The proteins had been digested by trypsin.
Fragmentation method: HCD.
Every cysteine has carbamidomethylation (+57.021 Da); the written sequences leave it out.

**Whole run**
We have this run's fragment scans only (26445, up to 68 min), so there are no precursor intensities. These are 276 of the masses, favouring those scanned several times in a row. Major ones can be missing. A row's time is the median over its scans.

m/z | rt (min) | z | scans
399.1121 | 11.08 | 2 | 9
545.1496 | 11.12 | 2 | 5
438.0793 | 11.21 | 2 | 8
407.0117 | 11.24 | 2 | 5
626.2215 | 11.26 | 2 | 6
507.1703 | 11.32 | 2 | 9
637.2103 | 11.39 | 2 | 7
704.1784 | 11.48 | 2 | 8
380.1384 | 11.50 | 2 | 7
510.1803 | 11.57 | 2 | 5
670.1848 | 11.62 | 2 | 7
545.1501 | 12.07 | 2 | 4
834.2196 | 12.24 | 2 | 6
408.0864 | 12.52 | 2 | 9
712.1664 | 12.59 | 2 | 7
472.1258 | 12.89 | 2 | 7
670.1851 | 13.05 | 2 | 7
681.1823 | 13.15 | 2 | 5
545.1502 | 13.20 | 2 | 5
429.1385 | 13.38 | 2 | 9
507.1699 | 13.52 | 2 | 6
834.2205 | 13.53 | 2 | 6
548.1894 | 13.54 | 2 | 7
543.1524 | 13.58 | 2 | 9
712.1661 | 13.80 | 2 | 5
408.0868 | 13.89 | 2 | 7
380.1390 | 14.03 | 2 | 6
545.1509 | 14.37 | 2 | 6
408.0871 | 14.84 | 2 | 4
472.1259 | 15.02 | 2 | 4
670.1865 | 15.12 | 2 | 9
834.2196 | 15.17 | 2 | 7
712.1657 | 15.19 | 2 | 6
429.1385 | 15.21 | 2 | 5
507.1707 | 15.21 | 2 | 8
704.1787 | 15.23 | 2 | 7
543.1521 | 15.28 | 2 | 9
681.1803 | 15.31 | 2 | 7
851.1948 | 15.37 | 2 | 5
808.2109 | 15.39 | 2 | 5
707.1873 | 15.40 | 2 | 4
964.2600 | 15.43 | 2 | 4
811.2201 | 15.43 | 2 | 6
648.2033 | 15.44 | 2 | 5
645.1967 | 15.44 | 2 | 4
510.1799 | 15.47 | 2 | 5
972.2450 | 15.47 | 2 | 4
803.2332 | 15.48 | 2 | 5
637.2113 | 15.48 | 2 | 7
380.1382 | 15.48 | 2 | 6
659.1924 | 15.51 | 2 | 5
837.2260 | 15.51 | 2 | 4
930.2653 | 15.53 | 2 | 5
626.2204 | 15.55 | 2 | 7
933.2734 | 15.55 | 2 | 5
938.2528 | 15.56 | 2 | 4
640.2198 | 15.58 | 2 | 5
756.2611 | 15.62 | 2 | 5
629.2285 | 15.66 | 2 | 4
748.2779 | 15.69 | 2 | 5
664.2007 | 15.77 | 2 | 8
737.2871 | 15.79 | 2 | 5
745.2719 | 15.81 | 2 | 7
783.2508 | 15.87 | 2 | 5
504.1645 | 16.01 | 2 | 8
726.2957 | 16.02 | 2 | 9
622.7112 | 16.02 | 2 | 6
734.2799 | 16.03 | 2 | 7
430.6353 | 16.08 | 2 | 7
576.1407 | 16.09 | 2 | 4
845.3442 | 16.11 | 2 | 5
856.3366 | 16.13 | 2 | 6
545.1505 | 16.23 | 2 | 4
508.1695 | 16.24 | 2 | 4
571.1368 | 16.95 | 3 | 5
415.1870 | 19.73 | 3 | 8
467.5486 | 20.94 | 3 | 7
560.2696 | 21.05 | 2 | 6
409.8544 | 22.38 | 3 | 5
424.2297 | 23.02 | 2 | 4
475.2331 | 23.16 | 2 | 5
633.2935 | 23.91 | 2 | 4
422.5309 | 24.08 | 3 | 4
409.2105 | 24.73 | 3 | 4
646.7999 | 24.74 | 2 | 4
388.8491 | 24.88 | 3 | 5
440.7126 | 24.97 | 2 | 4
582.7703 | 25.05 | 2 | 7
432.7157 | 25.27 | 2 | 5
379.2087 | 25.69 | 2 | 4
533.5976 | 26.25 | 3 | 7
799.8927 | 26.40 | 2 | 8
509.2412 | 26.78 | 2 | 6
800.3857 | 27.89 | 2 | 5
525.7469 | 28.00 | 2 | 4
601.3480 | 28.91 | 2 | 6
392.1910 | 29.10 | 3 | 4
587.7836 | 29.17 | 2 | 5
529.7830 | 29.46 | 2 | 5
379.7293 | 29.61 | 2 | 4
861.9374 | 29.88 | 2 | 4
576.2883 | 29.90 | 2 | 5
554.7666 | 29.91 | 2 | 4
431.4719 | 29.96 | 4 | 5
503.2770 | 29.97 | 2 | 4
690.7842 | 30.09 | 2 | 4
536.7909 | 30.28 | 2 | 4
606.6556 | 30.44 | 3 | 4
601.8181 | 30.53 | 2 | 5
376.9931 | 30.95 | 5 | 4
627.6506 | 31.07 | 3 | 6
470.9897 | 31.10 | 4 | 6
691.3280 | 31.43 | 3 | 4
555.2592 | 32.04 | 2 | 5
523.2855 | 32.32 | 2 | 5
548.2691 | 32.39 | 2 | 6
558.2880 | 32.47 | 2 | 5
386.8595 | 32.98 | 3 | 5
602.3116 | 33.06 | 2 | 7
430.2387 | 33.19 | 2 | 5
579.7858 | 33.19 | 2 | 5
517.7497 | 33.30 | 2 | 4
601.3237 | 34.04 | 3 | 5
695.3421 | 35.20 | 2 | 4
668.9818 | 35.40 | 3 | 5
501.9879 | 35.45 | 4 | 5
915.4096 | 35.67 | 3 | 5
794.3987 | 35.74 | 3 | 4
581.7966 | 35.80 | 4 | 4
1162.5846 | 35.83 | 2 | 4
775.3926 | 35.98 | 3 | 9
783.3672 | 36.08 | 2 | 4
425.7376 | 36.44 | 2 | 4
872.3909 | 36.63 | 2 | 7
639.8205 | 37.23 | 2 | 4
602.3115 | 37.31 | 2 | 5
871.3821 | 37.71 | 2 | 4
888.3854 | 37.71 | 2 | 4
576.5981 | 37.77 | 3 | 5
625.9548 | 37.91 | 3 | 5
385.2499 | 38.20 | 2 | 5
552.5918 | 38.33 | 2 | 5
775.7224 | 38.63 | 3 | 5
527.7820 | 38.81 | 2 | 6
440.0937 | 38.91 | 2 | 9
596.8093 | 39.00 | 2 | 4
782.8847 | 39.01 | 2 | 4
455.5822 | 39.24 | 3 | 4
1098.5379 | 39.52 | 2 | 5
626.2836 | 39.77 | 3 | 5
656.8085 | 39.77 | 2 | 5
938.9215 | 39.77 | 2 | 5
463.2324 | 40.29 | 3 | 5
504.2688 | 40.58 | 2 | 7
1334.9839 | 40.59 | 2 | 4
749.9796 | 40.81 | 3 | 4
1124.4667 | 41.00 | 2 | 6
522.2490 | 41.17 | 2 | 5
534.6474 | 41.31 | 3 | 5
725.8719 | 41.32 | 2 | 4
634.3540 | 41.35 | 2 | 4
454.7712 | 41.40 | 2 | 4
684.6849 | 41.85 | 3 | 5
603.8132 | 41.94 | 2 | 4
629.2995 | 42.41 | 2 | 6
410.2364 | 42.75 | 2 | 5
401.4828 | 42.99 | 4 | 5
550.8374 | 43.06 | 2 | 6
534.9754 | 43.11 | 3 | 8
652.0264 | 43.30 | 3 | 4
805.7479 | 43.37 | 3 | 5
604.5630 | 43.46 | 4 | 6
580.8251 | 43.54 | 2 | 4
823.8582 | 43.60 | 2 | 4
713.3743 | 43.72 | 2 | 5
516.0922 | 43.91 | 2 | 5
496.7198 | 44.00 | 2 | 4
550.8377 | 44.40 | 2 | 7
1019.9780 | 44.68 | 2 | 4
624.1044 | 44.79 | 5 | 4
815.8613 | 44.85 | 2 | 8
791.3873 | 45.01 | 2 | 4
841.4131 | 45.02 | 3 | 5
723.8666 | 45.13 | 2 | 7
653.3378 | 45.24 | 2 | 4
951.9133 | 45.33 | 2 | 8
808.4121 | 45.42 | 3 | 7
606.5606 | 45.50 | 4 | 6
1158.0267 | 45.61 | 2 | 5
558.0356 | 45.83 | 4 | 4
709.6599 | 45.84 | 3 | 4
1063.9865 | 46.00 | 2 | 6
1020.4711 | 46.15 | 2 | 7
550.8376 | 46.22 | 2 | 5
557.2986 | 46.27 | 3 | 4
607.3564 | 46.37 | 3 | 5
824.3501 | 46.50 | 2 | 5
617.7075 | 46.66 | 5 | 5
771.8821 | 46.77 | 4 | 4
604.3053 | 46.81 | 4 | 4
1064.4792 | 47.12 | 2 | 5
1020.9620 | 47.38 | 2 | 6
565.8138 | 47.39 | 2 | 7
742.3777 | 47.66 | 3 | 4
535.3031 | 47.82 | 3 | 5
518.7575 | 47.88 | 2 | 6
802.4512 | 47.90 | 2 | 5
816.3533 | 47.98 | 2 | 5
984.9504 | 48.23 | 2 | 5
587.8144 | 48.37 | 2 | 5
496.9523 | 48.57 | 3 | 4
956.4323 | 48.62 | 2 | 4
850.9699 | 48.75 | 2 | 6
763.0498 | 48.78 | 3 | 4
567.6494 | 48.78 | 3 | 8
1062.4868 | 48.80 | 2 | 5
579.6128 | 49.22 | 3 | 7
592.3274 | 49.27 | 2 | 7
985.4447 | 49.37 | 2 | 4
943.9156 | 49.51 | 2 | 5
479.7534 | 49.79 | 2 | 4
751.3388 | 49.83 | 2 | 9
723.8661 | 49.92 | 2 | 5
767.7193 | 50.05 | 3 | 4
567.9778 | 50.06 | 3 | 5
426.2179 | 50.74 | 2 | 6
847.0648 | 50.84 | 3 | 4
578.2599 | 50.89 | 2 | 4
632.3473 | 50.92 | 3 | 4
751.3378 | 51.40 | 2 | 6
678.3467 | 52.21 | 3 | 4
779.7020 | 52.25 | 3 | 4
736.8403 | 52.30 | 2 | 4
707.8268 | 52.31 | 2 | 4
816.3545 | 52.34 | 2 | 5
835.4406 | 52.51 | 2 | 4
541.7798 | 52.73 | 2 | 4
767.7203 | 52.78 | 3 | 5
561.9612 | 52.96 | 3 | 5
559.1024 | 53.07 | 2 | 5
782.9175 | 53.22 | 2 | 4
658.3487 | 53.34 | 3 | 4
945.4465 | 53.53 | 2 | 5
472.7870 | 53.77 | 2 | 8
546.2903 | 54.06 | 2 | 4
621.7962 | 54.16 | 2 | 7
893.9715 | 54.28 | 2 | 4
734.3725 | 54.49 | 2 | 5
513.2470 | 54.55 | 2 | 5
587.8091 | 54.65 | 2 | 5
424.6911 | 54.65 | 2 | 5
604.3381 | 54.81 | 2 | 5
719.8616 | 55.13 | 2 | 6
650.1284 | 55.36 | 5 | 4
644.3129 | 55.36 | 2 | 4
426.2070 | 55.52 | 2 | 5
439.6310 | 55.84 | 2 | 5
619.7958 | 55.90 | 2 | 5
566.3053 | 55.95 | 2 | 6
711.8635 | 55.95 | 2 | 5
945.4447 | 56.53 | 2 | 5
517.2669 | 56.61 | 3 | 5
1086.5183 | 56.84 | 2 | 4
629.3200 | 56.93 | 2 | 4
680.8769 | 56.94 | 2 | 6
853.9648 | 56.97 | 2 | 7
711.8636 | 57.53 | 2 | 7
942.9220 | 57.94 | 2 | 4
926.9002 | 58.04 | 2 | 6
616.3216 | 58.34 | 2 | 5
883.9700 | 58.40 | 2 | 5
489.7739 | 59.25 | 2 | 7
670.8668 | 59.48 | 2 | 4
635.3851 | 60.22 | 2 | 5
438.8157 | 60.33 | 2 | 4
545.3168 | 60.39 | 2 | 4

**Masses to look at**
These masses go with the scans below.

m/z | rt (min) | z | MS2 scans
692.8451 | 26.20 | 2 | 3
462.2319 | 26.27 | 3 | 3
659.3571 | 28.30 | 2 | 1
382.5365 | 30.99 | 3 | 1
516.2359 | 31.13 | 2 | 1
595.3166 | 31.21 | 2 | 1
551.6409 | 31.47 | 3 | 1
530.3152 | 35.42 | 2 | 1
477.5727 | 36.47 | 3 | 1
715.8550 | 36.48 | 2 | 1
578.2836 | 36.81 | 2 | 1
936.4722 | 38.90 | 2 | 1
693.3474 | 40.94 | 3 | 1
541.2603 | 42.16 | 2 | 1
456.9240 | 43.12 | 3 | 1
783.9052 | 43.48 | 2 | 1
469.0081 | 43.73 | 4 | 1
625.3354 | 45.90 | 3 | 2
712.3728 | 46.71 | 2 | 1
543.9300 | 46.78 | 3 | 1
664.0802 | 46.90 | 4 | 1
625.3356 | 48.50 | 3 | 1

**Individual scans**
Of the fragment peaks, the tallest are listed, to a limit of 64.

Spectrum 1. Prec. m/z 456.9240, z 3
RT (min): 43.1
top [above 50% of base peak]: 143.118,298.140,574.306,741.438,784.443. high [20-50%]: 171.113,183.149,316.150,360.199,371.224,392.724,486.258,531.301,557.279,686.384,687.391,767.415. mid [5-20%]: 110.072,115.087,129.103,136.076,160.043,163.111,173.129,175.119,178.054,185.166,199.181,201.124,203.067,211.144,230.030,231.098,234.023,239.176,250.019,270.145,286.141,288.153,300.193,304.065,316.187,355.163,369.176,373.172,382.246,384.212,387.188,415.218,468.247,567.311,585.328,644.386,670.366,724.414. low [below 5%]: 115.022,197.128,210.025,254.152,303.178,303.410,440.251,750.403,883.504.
Peak annotations:
- 175.119: y1
- 303.178: y2
- 360.199: y3
- 574.306: y5
- 687.391: y6
- 784.443: y7
- 392.724: y7 2+
- 883.504: y8
- 171.113: b2
- 286.141: b3
- 373.172: b4
- 486.258: b5
- 585.328: b6
- 557.279: y5-NH3
- 670.366: y6-NH3
- 767.415: y7-NH3
- 384.212: y7-NH3 2+
- 355.163: b4-H2O
- 468.247: b5-H2O
- 567.311: b6-H2O
- 143.118: a2
- 173.129: internal-SL-CO
- 183.149: internal-PI-CO
- 197.128: internal-VP
- 201.124: internal-SL
- 203.067: internal-DS
- 211.144: internal-PI
- 298.140: internal-DSL-H2O
- 300.193: internal-SLV
- 316.150: internal-DSL
- 415.218: internal-VDSL
Hits:
* AVDSLVPIGR(+0.98)GQR	strong

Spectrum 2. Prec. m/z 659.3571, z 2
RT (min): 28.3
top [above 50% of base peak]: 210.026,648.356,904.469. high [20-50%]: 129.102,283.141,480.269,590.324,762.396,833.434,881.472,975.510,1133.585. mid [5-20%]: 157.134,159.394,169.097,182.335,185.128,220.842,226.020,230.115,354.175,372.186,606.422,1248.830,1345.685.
Peak annotations:
- 480.269: y4
- 648.356: y6
- 762.396: y7
- 833.434: y8
- 904.469: y9
- 975.510: y10
- 1133.585: y12
- 185.128: b2
- 157.134: a2
- 169.097: internal-PA
- 230.115: internal-SAA
- 283.141: internal-ANP
- 354.175: internal-AANP
Hits:
* ALSAAAANPAPHAR	very strong

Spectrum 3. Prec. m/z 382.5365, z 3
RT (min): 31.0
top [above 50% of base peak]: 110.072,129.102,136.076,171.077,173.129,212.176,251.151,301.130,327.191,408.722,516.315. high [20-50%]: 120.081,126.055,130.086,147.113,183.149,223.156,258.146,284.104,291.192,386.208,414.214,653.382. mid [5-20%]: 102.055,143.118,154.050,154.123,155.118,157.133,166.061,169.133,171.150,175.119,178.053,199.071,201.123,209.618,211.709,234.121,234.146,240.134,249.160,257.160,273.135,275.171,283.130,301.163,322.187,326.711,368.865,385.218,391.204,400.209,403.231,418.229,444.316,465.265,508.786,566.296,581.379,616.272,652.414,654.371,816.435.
Peak annotations:
- 147.113: y1
- 275.171: y2
- 403.231: y3
- 516.315: y4
- 653.382: y5
- 327.191: y5 2+
- 816.435: y6
- 408.722: y6 2+
- 465.265: y7 2+
- 508.786: y8 2+
- 129.102: y1-H2O
- 130.086: y1-NH3
- 257.160: y2-H2O
- 258.146: y2-NH3
- 385.218: y3-H2O
- 386.208: y3-NH3
- 400.209: y6-NH3 2+
- 199.071: b2-H2O
- 102.055: a1
- 414.214: internal-LYH
- 110.072: imm H
- 136.076: imm Y
Hits:
* ESLYHLQQK	very strong
Likely also present: IAHLALK [z=2] - b3 322.187, y4 444.316, y5 581.379, y6 652.414

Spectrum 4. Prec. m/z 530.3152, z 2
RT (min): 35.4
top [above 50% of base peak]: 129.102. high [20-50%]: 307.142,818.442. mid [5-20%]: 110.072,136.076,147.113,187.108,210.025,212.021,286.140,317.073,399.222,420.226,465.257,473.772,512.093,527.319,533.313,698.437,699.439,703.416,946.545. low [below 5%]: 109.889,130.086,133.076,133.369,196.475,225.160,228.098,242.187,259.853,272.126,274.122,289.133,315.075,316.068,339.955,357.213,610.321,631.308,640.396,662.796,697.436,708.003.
Peak annotations:
- 147.113: y1
- 307.142: y2
- 420.226: y3
- 533.313: y4
- 703.416: y6
- 818.442: y7
- 946.545: y8
- 473.772: y8 2+
- 242.187: b2
- 357.213: b3
- 527.319: b5
- 640.396: b6
- 129.102: y1-H2O
- 130.086: y1-NH3
- 289.133: y2-H2O
- 465.257: y8-NH3 2+
- 225.160: b2-NH3
- 286.140: internal-DGL
- 399.222: internal-DGLI
Hits:
* LKDGLILCK	very strong

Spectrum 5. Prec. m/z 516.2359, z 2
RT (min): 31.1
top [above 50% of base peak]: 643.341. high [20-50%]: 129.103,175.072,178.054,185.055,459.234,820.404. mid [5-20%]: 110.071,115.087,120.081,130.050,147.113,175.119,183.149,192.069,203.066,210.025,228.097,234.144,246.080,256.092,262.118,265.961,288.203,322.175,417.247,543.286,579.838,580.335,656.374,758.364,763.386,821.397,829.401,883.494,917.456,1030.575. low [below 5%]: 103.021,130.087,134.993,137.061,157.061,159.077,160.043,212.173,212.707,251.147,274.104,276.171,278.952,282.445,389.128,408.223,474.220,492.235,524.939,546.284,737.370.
Peak annotations:
- 175.119: y1
- 288.203: y2
- 417.247: y3
- 546.284: y4
- 643.341: y5
- 322.175: y5 2+
- 758.364: y6
- 829.401: y7
- 203.066: b2
- 274.104: b3
- 389.128: b4
- 185.055: b2-H2O
- 256.092: b3-H2O
- 175.072: a2
- 159.077: internal-SA
Hits:
* DSADPEEIR	very strong

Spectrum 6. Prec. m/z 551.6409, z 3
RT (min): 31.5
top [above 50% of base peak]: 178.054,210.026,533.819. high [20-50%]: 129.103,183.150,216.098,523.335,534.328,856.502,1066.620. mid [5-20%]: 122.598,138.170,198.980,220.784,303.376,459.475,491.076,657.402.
Peak annotations:
- 657.402: y6
- 856.502: y8
- 1066.620: y10
- 533.819: y10 2+
- 129.103: y1-H2O
Hits:
* N(+0.98)ERSVPIAQTGPVRK	weak

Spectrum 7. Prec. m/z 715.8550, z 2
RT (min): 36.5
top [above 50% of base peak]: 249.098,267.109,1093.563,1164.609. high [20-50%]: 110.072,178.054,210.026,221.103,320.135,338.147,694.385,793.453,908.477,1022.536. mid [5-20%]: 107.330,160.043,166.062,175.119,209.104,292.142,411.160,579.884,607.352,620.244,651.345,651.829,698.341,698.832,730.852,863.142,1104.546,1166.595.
Peak annotations:
- 175.119: y1
- 607.352: y5
- 694.385: y6
- 793.453: y7
- 908.477: y8
- 1022.536: y9
- 1093.563: y10
- 1164.609: y11
- 651.345: y12 2+
- 267.109: b2
- 338.147: b3
- 249.098: b2-H2O
- 320.135: b3-H2O
- 620.244: b6-H2O
- 209.104: internal-HA
- 110.072: imm H
Hits:
* EHAANDVSFATIR	very strong

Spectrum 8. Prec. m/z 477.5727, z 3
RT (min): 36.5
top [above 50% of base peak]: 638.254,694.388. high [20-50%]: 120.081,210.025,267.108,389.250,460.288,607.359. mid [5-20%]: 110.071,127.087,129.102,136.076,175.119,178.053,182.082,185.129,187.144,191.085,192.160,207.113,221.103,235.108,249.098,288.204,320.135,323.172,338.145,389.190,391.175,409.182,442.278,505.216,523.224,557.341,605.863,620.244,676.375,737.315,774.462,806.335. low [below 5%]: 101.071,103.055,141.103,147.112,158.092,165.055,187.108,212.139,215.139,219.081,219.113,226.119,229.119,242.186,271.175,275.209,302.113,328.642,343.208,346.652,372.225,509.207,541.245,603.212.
The same neutral mass as scan 7, at another charge and at about the same time. Shared peaks include scan 7's b2, b3, y1, y5 and y6.
Peak annotations:
- 175.119: y1
- 288.204: y2
- 389.250: y3
- 460.288: y4
- 607.359: y5
- 694.388: y6
- 267.108: b2
- 338.145: b3
- 409.182: b4
- 523.224: b5
- 638.254: b6
- 737.315: b7
- 158.092: y1-NH3
- 271.175: y2-NH3
- 372.225: y3-NH3
- 442.278: y4-H2O
- 676.375: y6-H2O
- 249.098: b2-H2O
- 320.135: b3-H2O
- 391.175: b4-H2O
- 505.216: b5-H2O
- 620.244: b6-H2O
- 806.335: b8-H2O
- 187.108: internal-VS
- 187.144: internal-TI-CO
- 207.113: internal-SF-CO
- 215.139: internal-TI
- 219.113: internal-FA
- 235.108: internal-SF
- 110.071: imm H
- 120.081: imm F
Hits:
* EHAANDVSFATIR	very strong

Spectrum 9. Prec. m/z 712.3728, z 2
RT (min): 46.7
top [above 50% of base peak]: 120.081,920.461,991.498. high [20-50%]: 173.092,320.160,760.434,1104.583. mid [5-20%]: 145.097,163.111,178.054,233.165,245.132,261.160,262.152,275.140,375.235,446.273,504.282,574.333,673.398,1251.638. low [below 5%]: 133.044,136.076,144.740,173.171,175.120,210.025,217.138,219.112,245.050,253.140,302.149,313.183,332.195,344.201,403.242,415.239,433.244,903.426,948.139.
Peak annotations:
- 175.120: y1
- 262.152: y2
- 375.235: y3
- 446.273: y4
- 574.333: y5
- 673.398: y6
- 760.434: y7
- 920.461: y8
- 991.498: y9
- 1104.583: y10
- 173.092: b2
- 320.160: b3
- 433.244: b4
- 504.282: b5
- 903.426: y8-NH3
- 302.149: b3-H2O
- 415.239: b4-H2O
- 145.097: a2
- 219.112: internal-AF
- 233.165: internal-FL-CO
- 261.160: internal-FL
- 332.195: internal-AFL
- 120.081: imm F
- 133.044: imm C(cam)
Hits:
* TAFLACSVQAISR	very strong

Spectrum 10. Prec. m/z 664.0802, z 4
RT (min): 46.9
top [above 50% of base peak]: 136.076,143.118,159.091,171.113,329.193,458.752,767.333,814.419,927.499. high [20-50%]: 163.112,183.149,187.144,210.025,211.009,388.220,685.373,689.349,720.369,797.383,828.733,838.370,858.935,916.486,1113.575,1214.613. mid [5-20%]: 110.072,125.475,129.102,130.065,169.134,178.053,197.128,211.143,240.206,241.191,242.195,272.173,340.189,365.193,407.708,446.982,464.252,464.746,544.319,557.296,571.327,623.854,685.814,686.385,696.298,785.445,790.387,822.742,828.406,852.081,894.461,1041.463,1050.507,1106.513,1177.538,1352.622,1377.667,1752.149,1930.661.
Peak annotations:
- 329.193: y3
- 571.327: y5
- 685.373: y6
- 814.419: y7
- 407.708: y7 2+
- 927.499: y8
- 464.252: y8 2+
- 1113.575: y9
- 557.296: y9 2+
- 1214.613: y10
- 1377.667: y11
- 689.349: y11 2+
- 858.935: y14 2+
- 894.461: y15 2+
- 828.406: y22 3+
- 852.081: y23 3+
- 171.113: b2
- 797.383: y7-NH3
- 143.118: a2
- 183.149: internal-PL-CO
- 211.143: internal-PL
- 340.189: internal-PLE
- 365.193: internal-GGHL
- 110.072: imm H
- 136.076: imm Y
- 159.091: imm W
- 828.733: y22 3+ 13C
Hits:
* VADTDGGHLAPLEYTWLENNKPGR	very strong

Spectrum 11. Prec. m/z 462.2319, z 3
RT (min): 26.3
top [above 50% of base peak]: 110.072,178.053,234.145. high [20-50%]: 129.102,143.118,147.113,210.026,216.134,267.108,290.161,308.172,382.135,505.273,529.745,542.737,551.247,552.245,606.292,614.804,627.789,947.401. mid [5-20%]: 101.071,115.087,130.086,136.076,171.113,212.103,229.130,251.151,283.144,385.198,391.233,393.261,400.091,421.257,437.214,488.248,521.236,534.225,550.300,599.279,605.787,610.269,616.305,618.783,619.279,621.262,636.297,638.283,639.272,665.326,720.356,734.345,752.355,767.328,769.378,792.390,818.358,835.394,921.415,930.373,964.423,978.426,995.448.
Peak annotations:
- 147.113: y1
- 234.145: y2
- 391.233: y3
- 505.273: y4
- 720.356: y6
- 835.394: y7
- 964.423: y8
- 551.247: y9 2+
- 636.297: y11 2+
- 171.113: b2
- 421.257: b4
- 550.300: b5
- 665.326: b6
- 752.355: b7
- 129.102: y1-H2O
- 130.086: y1-NH3
- 216.134: y2-H2O
- 488.248: y4-NH3
- 616.305: y5-NH3
- 818.358: y7-NH3
- 947.401: y8-NH3
- 542.737: y9-NH3 2+
- 599.279: y10-NH3 2+
- 627.789: y11-NH3 2+
- 734.345: b7-H2O
- 143.118: a2
- 393.261: a4
- 251.151: internal-IH
- 267.108: internal-HE
- 308.172: internal-GIH
- 382.135: internal-HED
- 437.214: internal-GIHE
- 101.071: imm Q
- 110.072: imm H
Hits:
* LGIHEDSQNR(+0.98)SK	very strong

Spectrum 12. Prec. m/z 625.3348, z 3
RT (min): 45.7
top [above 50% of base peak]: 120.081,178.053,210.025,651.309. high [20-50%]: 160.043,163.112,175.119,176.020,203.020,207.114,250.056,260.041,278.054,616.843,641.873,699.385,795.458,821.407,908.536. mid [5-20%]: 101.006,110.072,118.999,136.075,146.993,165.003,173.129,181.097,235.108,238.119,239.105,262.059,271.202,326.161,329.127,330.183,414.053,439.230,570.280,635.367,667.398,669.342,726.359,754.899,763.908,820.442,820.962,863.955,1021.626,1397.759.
Peak annotations:
- 667.398: y5
- 795.458: y6
- 908.536: y7
- 1021.626: y8
- 641.873: y10 2+
- 1397.759: y11
- 699.385: y11 2+
- 763.908: y12 2+
- 820.442: y13 2+
- 863.955: y14 2+
- 235.108: b2
- 754.899: y12-H2O 2+
- 330.183: b3-H2O
- 207.114: a2
- 110.072: imm H
- 120.081: imm F
Hits:
* FSLEN(+0.98)NFLLQHNIRK	strong

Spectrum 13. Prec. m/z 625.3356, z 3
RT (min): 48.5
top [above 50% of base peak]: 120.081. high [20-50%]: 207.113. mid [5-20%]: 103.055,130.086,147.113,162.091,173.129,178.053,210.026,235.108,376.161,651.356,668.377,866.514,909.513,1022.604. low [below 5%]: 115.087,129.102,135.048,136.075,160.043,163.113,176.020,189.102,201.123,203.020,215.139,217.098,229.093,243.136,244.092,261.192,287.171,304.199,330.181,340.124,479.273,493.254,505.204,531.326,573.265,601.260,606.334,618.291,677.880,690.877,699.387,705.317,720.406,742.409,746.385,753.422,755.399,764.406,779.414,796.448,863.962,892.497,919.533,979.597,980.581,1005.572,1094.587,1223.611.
The same precursor as scan 12, but 3 min later. A modification may sit on another residue here, which would move the fragments between the two sites. The peaks in common include scan 12's b2, y11 2+ and y14 2+.
Peak annotations:
- 147.113: y1
- 304.199: y2
- 531.326: y4
- 668.377: y5
- 796.448: y6
- 909.513: y7
- 1022.604: y8
- 699.387: y11 2+
- 863.962: y14 2+
- 235.108: b2
- 705.317: b6
- 129.102: y1-H2O
- 130.086: y1-NH3
- 287.171: y2-NH3
- 651.356: y5-NH3
- 779.414: y6-NH3
- 892.497: y7-NH3
- 1005.572: y8-NH3
- 690.877: y11-NH3 2+
- 755.399: y12-NH3 2+
- 217.098: b2-H2O
- 330.181: b3-H2O
- 573.265: b5-H2O
- 207.113: a2
- 173.129: internal-SL-CO
- 201.123: internal-SL
- 229.093: internal-NN
- 244.092: internal-EN
- 376.161: internal-NNF
- 493.254: internal-LQHN
- 505.204: internal-ENNF
- 120.081: imm F
Hits:
* FSLENNFLLQHNIR(+0.98)K	strong

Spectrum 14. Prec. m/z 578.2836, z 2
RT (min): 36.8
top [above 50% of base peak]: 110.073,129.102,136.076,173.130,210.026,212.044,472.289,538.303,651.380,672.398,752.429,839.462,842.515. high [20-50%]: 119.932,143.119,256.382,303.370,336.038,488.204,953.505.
Peak annotations:
- 538.303: y4
- 651.380: y5
- 752.429: y6
- 839.462: y7
- 953.505: y8
- 136.076: imm Y
Hits:
* SDNSTLYLSR	very strong

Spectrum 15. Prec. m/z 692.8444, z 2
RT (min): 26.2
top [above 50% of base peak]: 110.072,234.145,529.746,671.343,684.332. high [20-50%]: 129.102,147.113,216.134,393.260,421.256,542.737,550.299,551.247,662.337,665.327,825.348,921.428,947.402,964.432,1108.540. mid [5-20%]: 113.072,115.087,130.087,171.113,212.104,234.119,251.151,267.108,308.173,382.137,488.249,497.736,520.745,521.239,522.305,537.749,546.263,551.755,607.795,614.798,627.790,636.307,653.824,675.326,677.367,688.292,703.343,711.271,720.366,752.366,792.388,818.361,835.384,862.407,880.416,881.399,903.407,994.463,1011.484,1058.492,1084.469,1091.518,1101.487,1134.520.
Same neutral mass as scan 11, in a different charge state and at about the same time. Recurring here: that scan's b7, y1, y2, y6, y7, y8, y9 2+ and y11 2+.
Peak annotations:
- 147.113: y1
- 234.145: y2
- 720.366: y6
- 835.384: y7
- 964.432: y8
- 1101.487: y9
- 551.247: y9 2+
- 607.795: y10 2+
- 636.307: y11 2+
- 171.113: b2
- 421.256: b4
- 550.299: b5
- 665.327: b6
- 752.366: b7
- 880.416: b8
- 994.463: b9
- 497.736: b9 2+
- 129.102: y1-H2O
- 130.087: y1-NH3
- 216.134: y2-H2O
- 488.249: y4-NH3
- 703.343: y6-NH3
- 818.361: y7-NH3
- 947.402: y8-NH3
- 1084.469: y9-NH3
- 542.737: y9-NH3 2+
- 627.790: y11-NH3 2+
- 862.407: b8-H2O
- 1134.520: b10-NH3
- 393.260: a4
- 522.305: a5
- 684.332: precursor-NH3 2+
- 251.151: internal-IH
- 267.108: internal-HE
- 308.173: internal-GIH
- 382.137: internal-HED
- 110.072: imm H
Hits:
* LGIHEDSQNR(+0.98)SK	strong

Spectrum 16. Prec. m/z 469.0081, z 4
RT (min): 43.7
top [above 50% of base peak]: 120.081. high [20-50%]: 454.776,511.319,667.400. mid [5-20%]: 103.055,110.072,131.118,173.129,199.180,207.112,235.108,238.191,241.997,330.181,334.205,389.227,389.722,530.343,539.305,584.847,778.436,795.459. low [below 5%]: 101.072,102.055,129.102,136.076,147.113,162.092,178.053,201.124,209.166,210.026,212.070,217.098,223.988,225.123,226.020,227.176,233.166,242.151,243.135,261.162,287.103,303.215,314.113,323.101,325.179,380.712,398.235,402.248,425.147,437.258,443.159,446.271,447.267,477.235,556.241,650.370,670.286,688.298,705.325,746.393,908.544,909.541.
Against scan 12, this peptide measures about 0.98 Da lighter. Shared peaks include that scan's b2, y5, y6 and y7.
Peak annotations:
- 147.113: y1
- 303.215: y2
- 530.343: y4
- 667.400: y5
- 334.205: y5 2+
- 795.459: y6
- 398.235: y6 2+
- 908.544: y7
- 454.776: y7 2+
- 511.319: y8 2+
- 584.847: y9 2+
- 235.108: b2
- 477.235: b4
- 705.325: b6
- 129.102: y1-H2O
- 650.370: y5-NH3
- 778.436: y6-NH3
- 389.722: y6-NH3 2+
- 217.098: b2-H2O
- 330.181: b3-H2O
- 688.298: b6-NH3
- 207.112: a2
- 173.129: internal-SL-CO
- 199.180: internal-LL-CO
- 201.124: internal-SL
- 225.123: internal-LE-H2O
- 227.176: internal-LL
- 233.166: internal-FL-CO
- 242.151: internal-LQ
- 243.135: internal-LE
- 261.162: internal-FL
- 101.072: imm Q
- 102.055: imm E
- 110.072: imm H
- 120.081: imm F
- 909.541: y7 13C
Hits:
* FSLENNFLLQHNIRK	very strong

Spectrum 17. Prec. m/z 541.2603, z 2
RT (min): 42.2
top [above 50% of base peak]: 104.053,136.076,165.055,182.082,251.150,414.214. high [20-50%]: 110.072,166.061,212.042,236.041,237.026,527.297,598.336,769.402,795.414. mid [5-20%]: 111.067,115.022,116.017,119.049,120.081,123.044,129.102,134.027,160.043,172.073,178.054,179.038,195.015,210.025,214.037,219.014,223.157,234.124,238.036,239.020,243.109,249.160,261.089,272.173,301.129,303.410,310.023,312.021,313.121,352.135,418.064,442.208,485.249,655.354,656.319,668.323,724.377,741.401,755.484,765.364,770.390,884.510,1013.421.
Peak annotations:
- 182.082: y1
- 313.121: y2
- 251.150: b2
- 414.214: b3
- 527.297: b4
- 598.336: b5
- 655.354: b6
- 769.402: b7
- 442.208: b8-NH3 2+
- 223.157: a2
- 741.401: a7
- 172.073: internal-GN
- 243.109: internal-AGN
- 301.129: internal-HY
- 485.249: internal-HYLA
- 104.053: imm M
- 110.072: imm H
- 136.076: imm Y
Hits:
* IHYLAGNMY	very strong

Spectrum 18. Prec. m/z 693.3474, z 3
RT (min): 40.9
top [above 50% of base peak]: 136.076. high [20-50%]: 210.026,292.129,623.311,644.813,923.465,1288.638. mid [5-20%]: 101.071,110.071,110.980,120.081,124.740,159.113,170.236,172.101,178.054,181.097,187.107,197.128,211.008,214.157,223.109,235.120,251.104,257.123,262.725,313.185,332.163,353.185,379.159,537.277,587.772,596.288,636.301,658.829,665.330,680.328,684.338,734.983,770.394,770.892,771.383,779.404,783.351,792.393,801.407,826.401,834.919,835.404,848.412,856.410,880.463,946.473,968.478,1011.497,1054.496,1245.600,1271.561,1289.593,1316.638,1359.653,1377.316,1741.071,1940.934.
Peak annotations:
- 537.277: y4
- 665.330: y5
- 923.465: y7
- 1054.496: y8
- 596.288: y9 2+
- 1288.638: y10
- 644.813: y10 2+
- 1359.653: y11
- 680.328: y11 2+
- 946.473: y15 2+
- 187.107: b2
- 771.383: b13 2+
- 587.772: y9-NH3 2+
- 636.301: y10-NH3 2+
- 792.393: y13-NH3 2+
- 856.410: y14-NH3 2+
- 332.163: b3-H2O
- 159.113: a2
- 223.109: internal-SY-CO
- 235.120: internal-PH
- 251.104: internal-SY
- 257.123: internal-QQ
- 292.129: internal-YQ
- 313.185: internal-QIA
- 379.159: internal-SYQ
- 101.071: imm Q
- 110.071: imm H
- 120.081: imm F
- 136.076: imm Y
Hits:
* VSYQQIAPHMTR(+0.98)QFQSR	strong

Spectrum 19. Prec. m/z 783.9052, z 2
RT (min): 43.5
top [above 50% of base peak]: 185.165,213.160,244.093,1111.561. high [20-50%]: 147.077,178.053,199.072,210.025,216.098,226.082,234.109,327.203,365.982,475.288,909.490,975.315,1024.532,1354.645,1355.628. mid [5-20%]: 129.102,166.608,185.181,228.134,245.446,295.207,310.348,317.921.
Peak annotations:
- 475.288: y4
- 1024.532: y9
- 1111.561: y10
- 1354.645: y12
- 213.160: b2
- 327.203: b3
- 129.102: y1-H2O
- 185.165: a2
- 216.098: internal-NE-CO
- 226.082: internal-NE-H2O
- 244.093: internal-NE
Hits:
* LVNESN(+0.98)GTYLSLQK	strong

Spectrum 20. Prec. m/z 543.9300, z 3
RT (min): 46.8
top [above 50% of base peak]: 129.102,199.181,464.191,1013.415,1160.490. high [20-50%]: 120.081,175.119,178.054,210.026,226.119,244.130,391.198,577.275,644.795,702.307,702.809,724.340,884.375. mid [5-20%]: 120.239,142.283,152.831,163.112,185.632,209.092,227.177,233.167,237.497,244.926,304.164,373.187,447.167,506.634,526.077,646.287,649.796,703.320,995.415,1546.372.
Peak annotations:
- 175.119: y1
- 304.164: y2
- 464.191: y3
- 577.275: y4
- 724.340: y5
- 884.375: y6
- 1013.415: y7
- 1160.490: y8
- 644.795: y9 2+
- 702.307: y10 2+
- 227.177: b2
- 447.167: y3-NH3
- 995.415: y7-H2O
- 199.181: a2
- 244.130: internal-DK
- 391.198: internal-DKF
- 120.081: imm F
- 702.809: y10 2+ 13C
Hits:
* IIDKFECFICER	very strong

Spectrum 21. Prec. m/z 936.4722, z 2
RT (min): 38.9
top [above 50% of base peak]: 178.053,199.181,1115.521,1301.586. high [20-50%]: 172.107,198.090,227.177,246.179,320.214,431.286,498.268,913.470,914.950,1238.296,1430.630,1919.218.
Peak annotations:
- 246.179: y2
- 498.268: y4
- 913.470: y8
- 1115.521: y10
- 1301.586: y11
- 1430.630: y12
- 227.177: b2
- 199.181: a2
Hits:
* LIGREWSDSTVQHDVK as its M+2 isotope	strong

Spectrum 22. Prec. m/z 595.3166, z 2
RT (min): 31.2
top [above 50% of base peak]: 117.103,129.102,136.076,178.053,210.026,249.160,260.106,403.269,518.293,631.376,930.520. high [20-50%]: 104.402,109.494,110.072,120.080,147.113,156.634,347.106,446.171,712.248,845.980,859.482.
Peak annotations:
- 147.113: y1
- 403.269: y4
- 518.293: y5
- 631.376: y6
- 859.482: y8
- 930.520: y9
- 260.106: b2
- 446.171: b4
- 129.102: y1-H2O
Hits:
* VCADLIN(+0.98)GAKK	very strong

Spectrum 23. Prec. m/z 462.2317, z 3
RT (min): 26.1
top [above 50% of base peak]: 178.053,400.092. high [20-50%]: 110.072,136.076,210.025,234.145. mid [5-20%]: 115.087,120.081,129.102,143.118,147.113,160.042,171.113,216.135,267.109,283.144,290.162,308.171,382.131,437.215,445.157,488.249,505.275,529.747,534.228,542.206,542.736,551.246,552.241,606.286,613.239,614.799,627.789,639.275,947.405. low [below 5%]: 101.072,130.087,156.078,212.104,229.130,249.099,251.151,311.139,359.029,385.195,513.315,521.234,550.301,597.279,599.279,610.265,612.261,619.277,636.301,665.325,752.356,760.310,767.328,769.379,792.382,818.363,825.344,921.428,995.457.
Same precursor as scan 11 and at about the same time. The peaks in common include that scan's b5, b6, b7, y1, y2, y4, y9 2+ and y11 2+.
Peak annotations:
- 147.113: y1
- 234.145: y2
- 505.275: y4
- 551.246: y9 2+
- 636.301: y11 2+
- 171.113: b2
- 550.301: b5
- 665.325: b6
- 752.356: b7
- 129.102: y1-H2O
- 130.087: y1-NH3
- 216.135: y2-H2O
- 488.249: y4-NH3
- 818.363: y7-NH3
- 947.405: y8-NH3
- 542.736: y9-NH3 2+
- 599.279: y10-NH3 2+
- 627.789: y11-NH3 2+
- 143.118: a2
- 308.171: internal-GIH
- 437.215: internal-GIHE
- 101.072: imm Q
- 110.072: imm H
Hits:
* LGIHEDSQNR(+0.98)SK	strong

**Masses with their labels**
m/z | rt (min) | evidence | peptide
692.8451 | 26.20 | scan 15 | LGIHEDSQNR(+0.98)SK
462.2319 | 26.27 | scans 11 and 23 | LGIHEDSQNR(+0.98)SK
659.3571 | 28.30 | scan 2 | ALSAAAANPAPHAR
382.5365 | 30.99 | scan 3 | ESLYHLQQK
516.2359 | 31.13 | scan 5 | DSADPEEIR
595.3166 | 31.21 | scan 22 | VCADLIN(+0.98)GAKK
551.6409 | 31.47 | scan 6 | N(+0.98)ERSVPIAQTGPVRK (uncertain)
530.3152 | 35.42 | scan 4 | LKDGLILCK
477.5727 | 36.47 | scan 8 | EHAANDVSFATIR
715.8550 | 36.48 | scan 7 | EHAANDVSFATIR
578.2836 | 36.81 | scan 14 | SDNSTLYLSR
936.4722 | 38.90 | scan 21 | LIGREWSDSTVQHDVK as its M+2 isotope
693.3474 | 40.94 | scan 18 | VSYQQIAPHMTR(+0.98)QFQSR
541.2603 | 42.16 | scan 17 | IHYLAGNMY
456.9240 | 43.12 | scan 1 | AVDSLVPIGR(+0.98)GQR
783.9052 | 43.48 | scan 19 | LVNESN(+0.98)GTYLSLQK
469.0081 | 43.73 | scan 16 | FSLENNFLLQHNIRK
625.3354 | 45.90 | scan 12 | FSLEN(+0.98)NFLLQHNIRK
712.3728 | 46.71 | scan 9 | TAFLACSVQAISR
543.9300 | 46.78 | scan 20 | IIDKFECFICER
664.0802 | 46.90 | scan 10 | VADTDGGHLAPLEYTWLENNKPGR
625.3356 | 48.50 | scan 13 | FSLENNFLLQHNIR(+0.98)K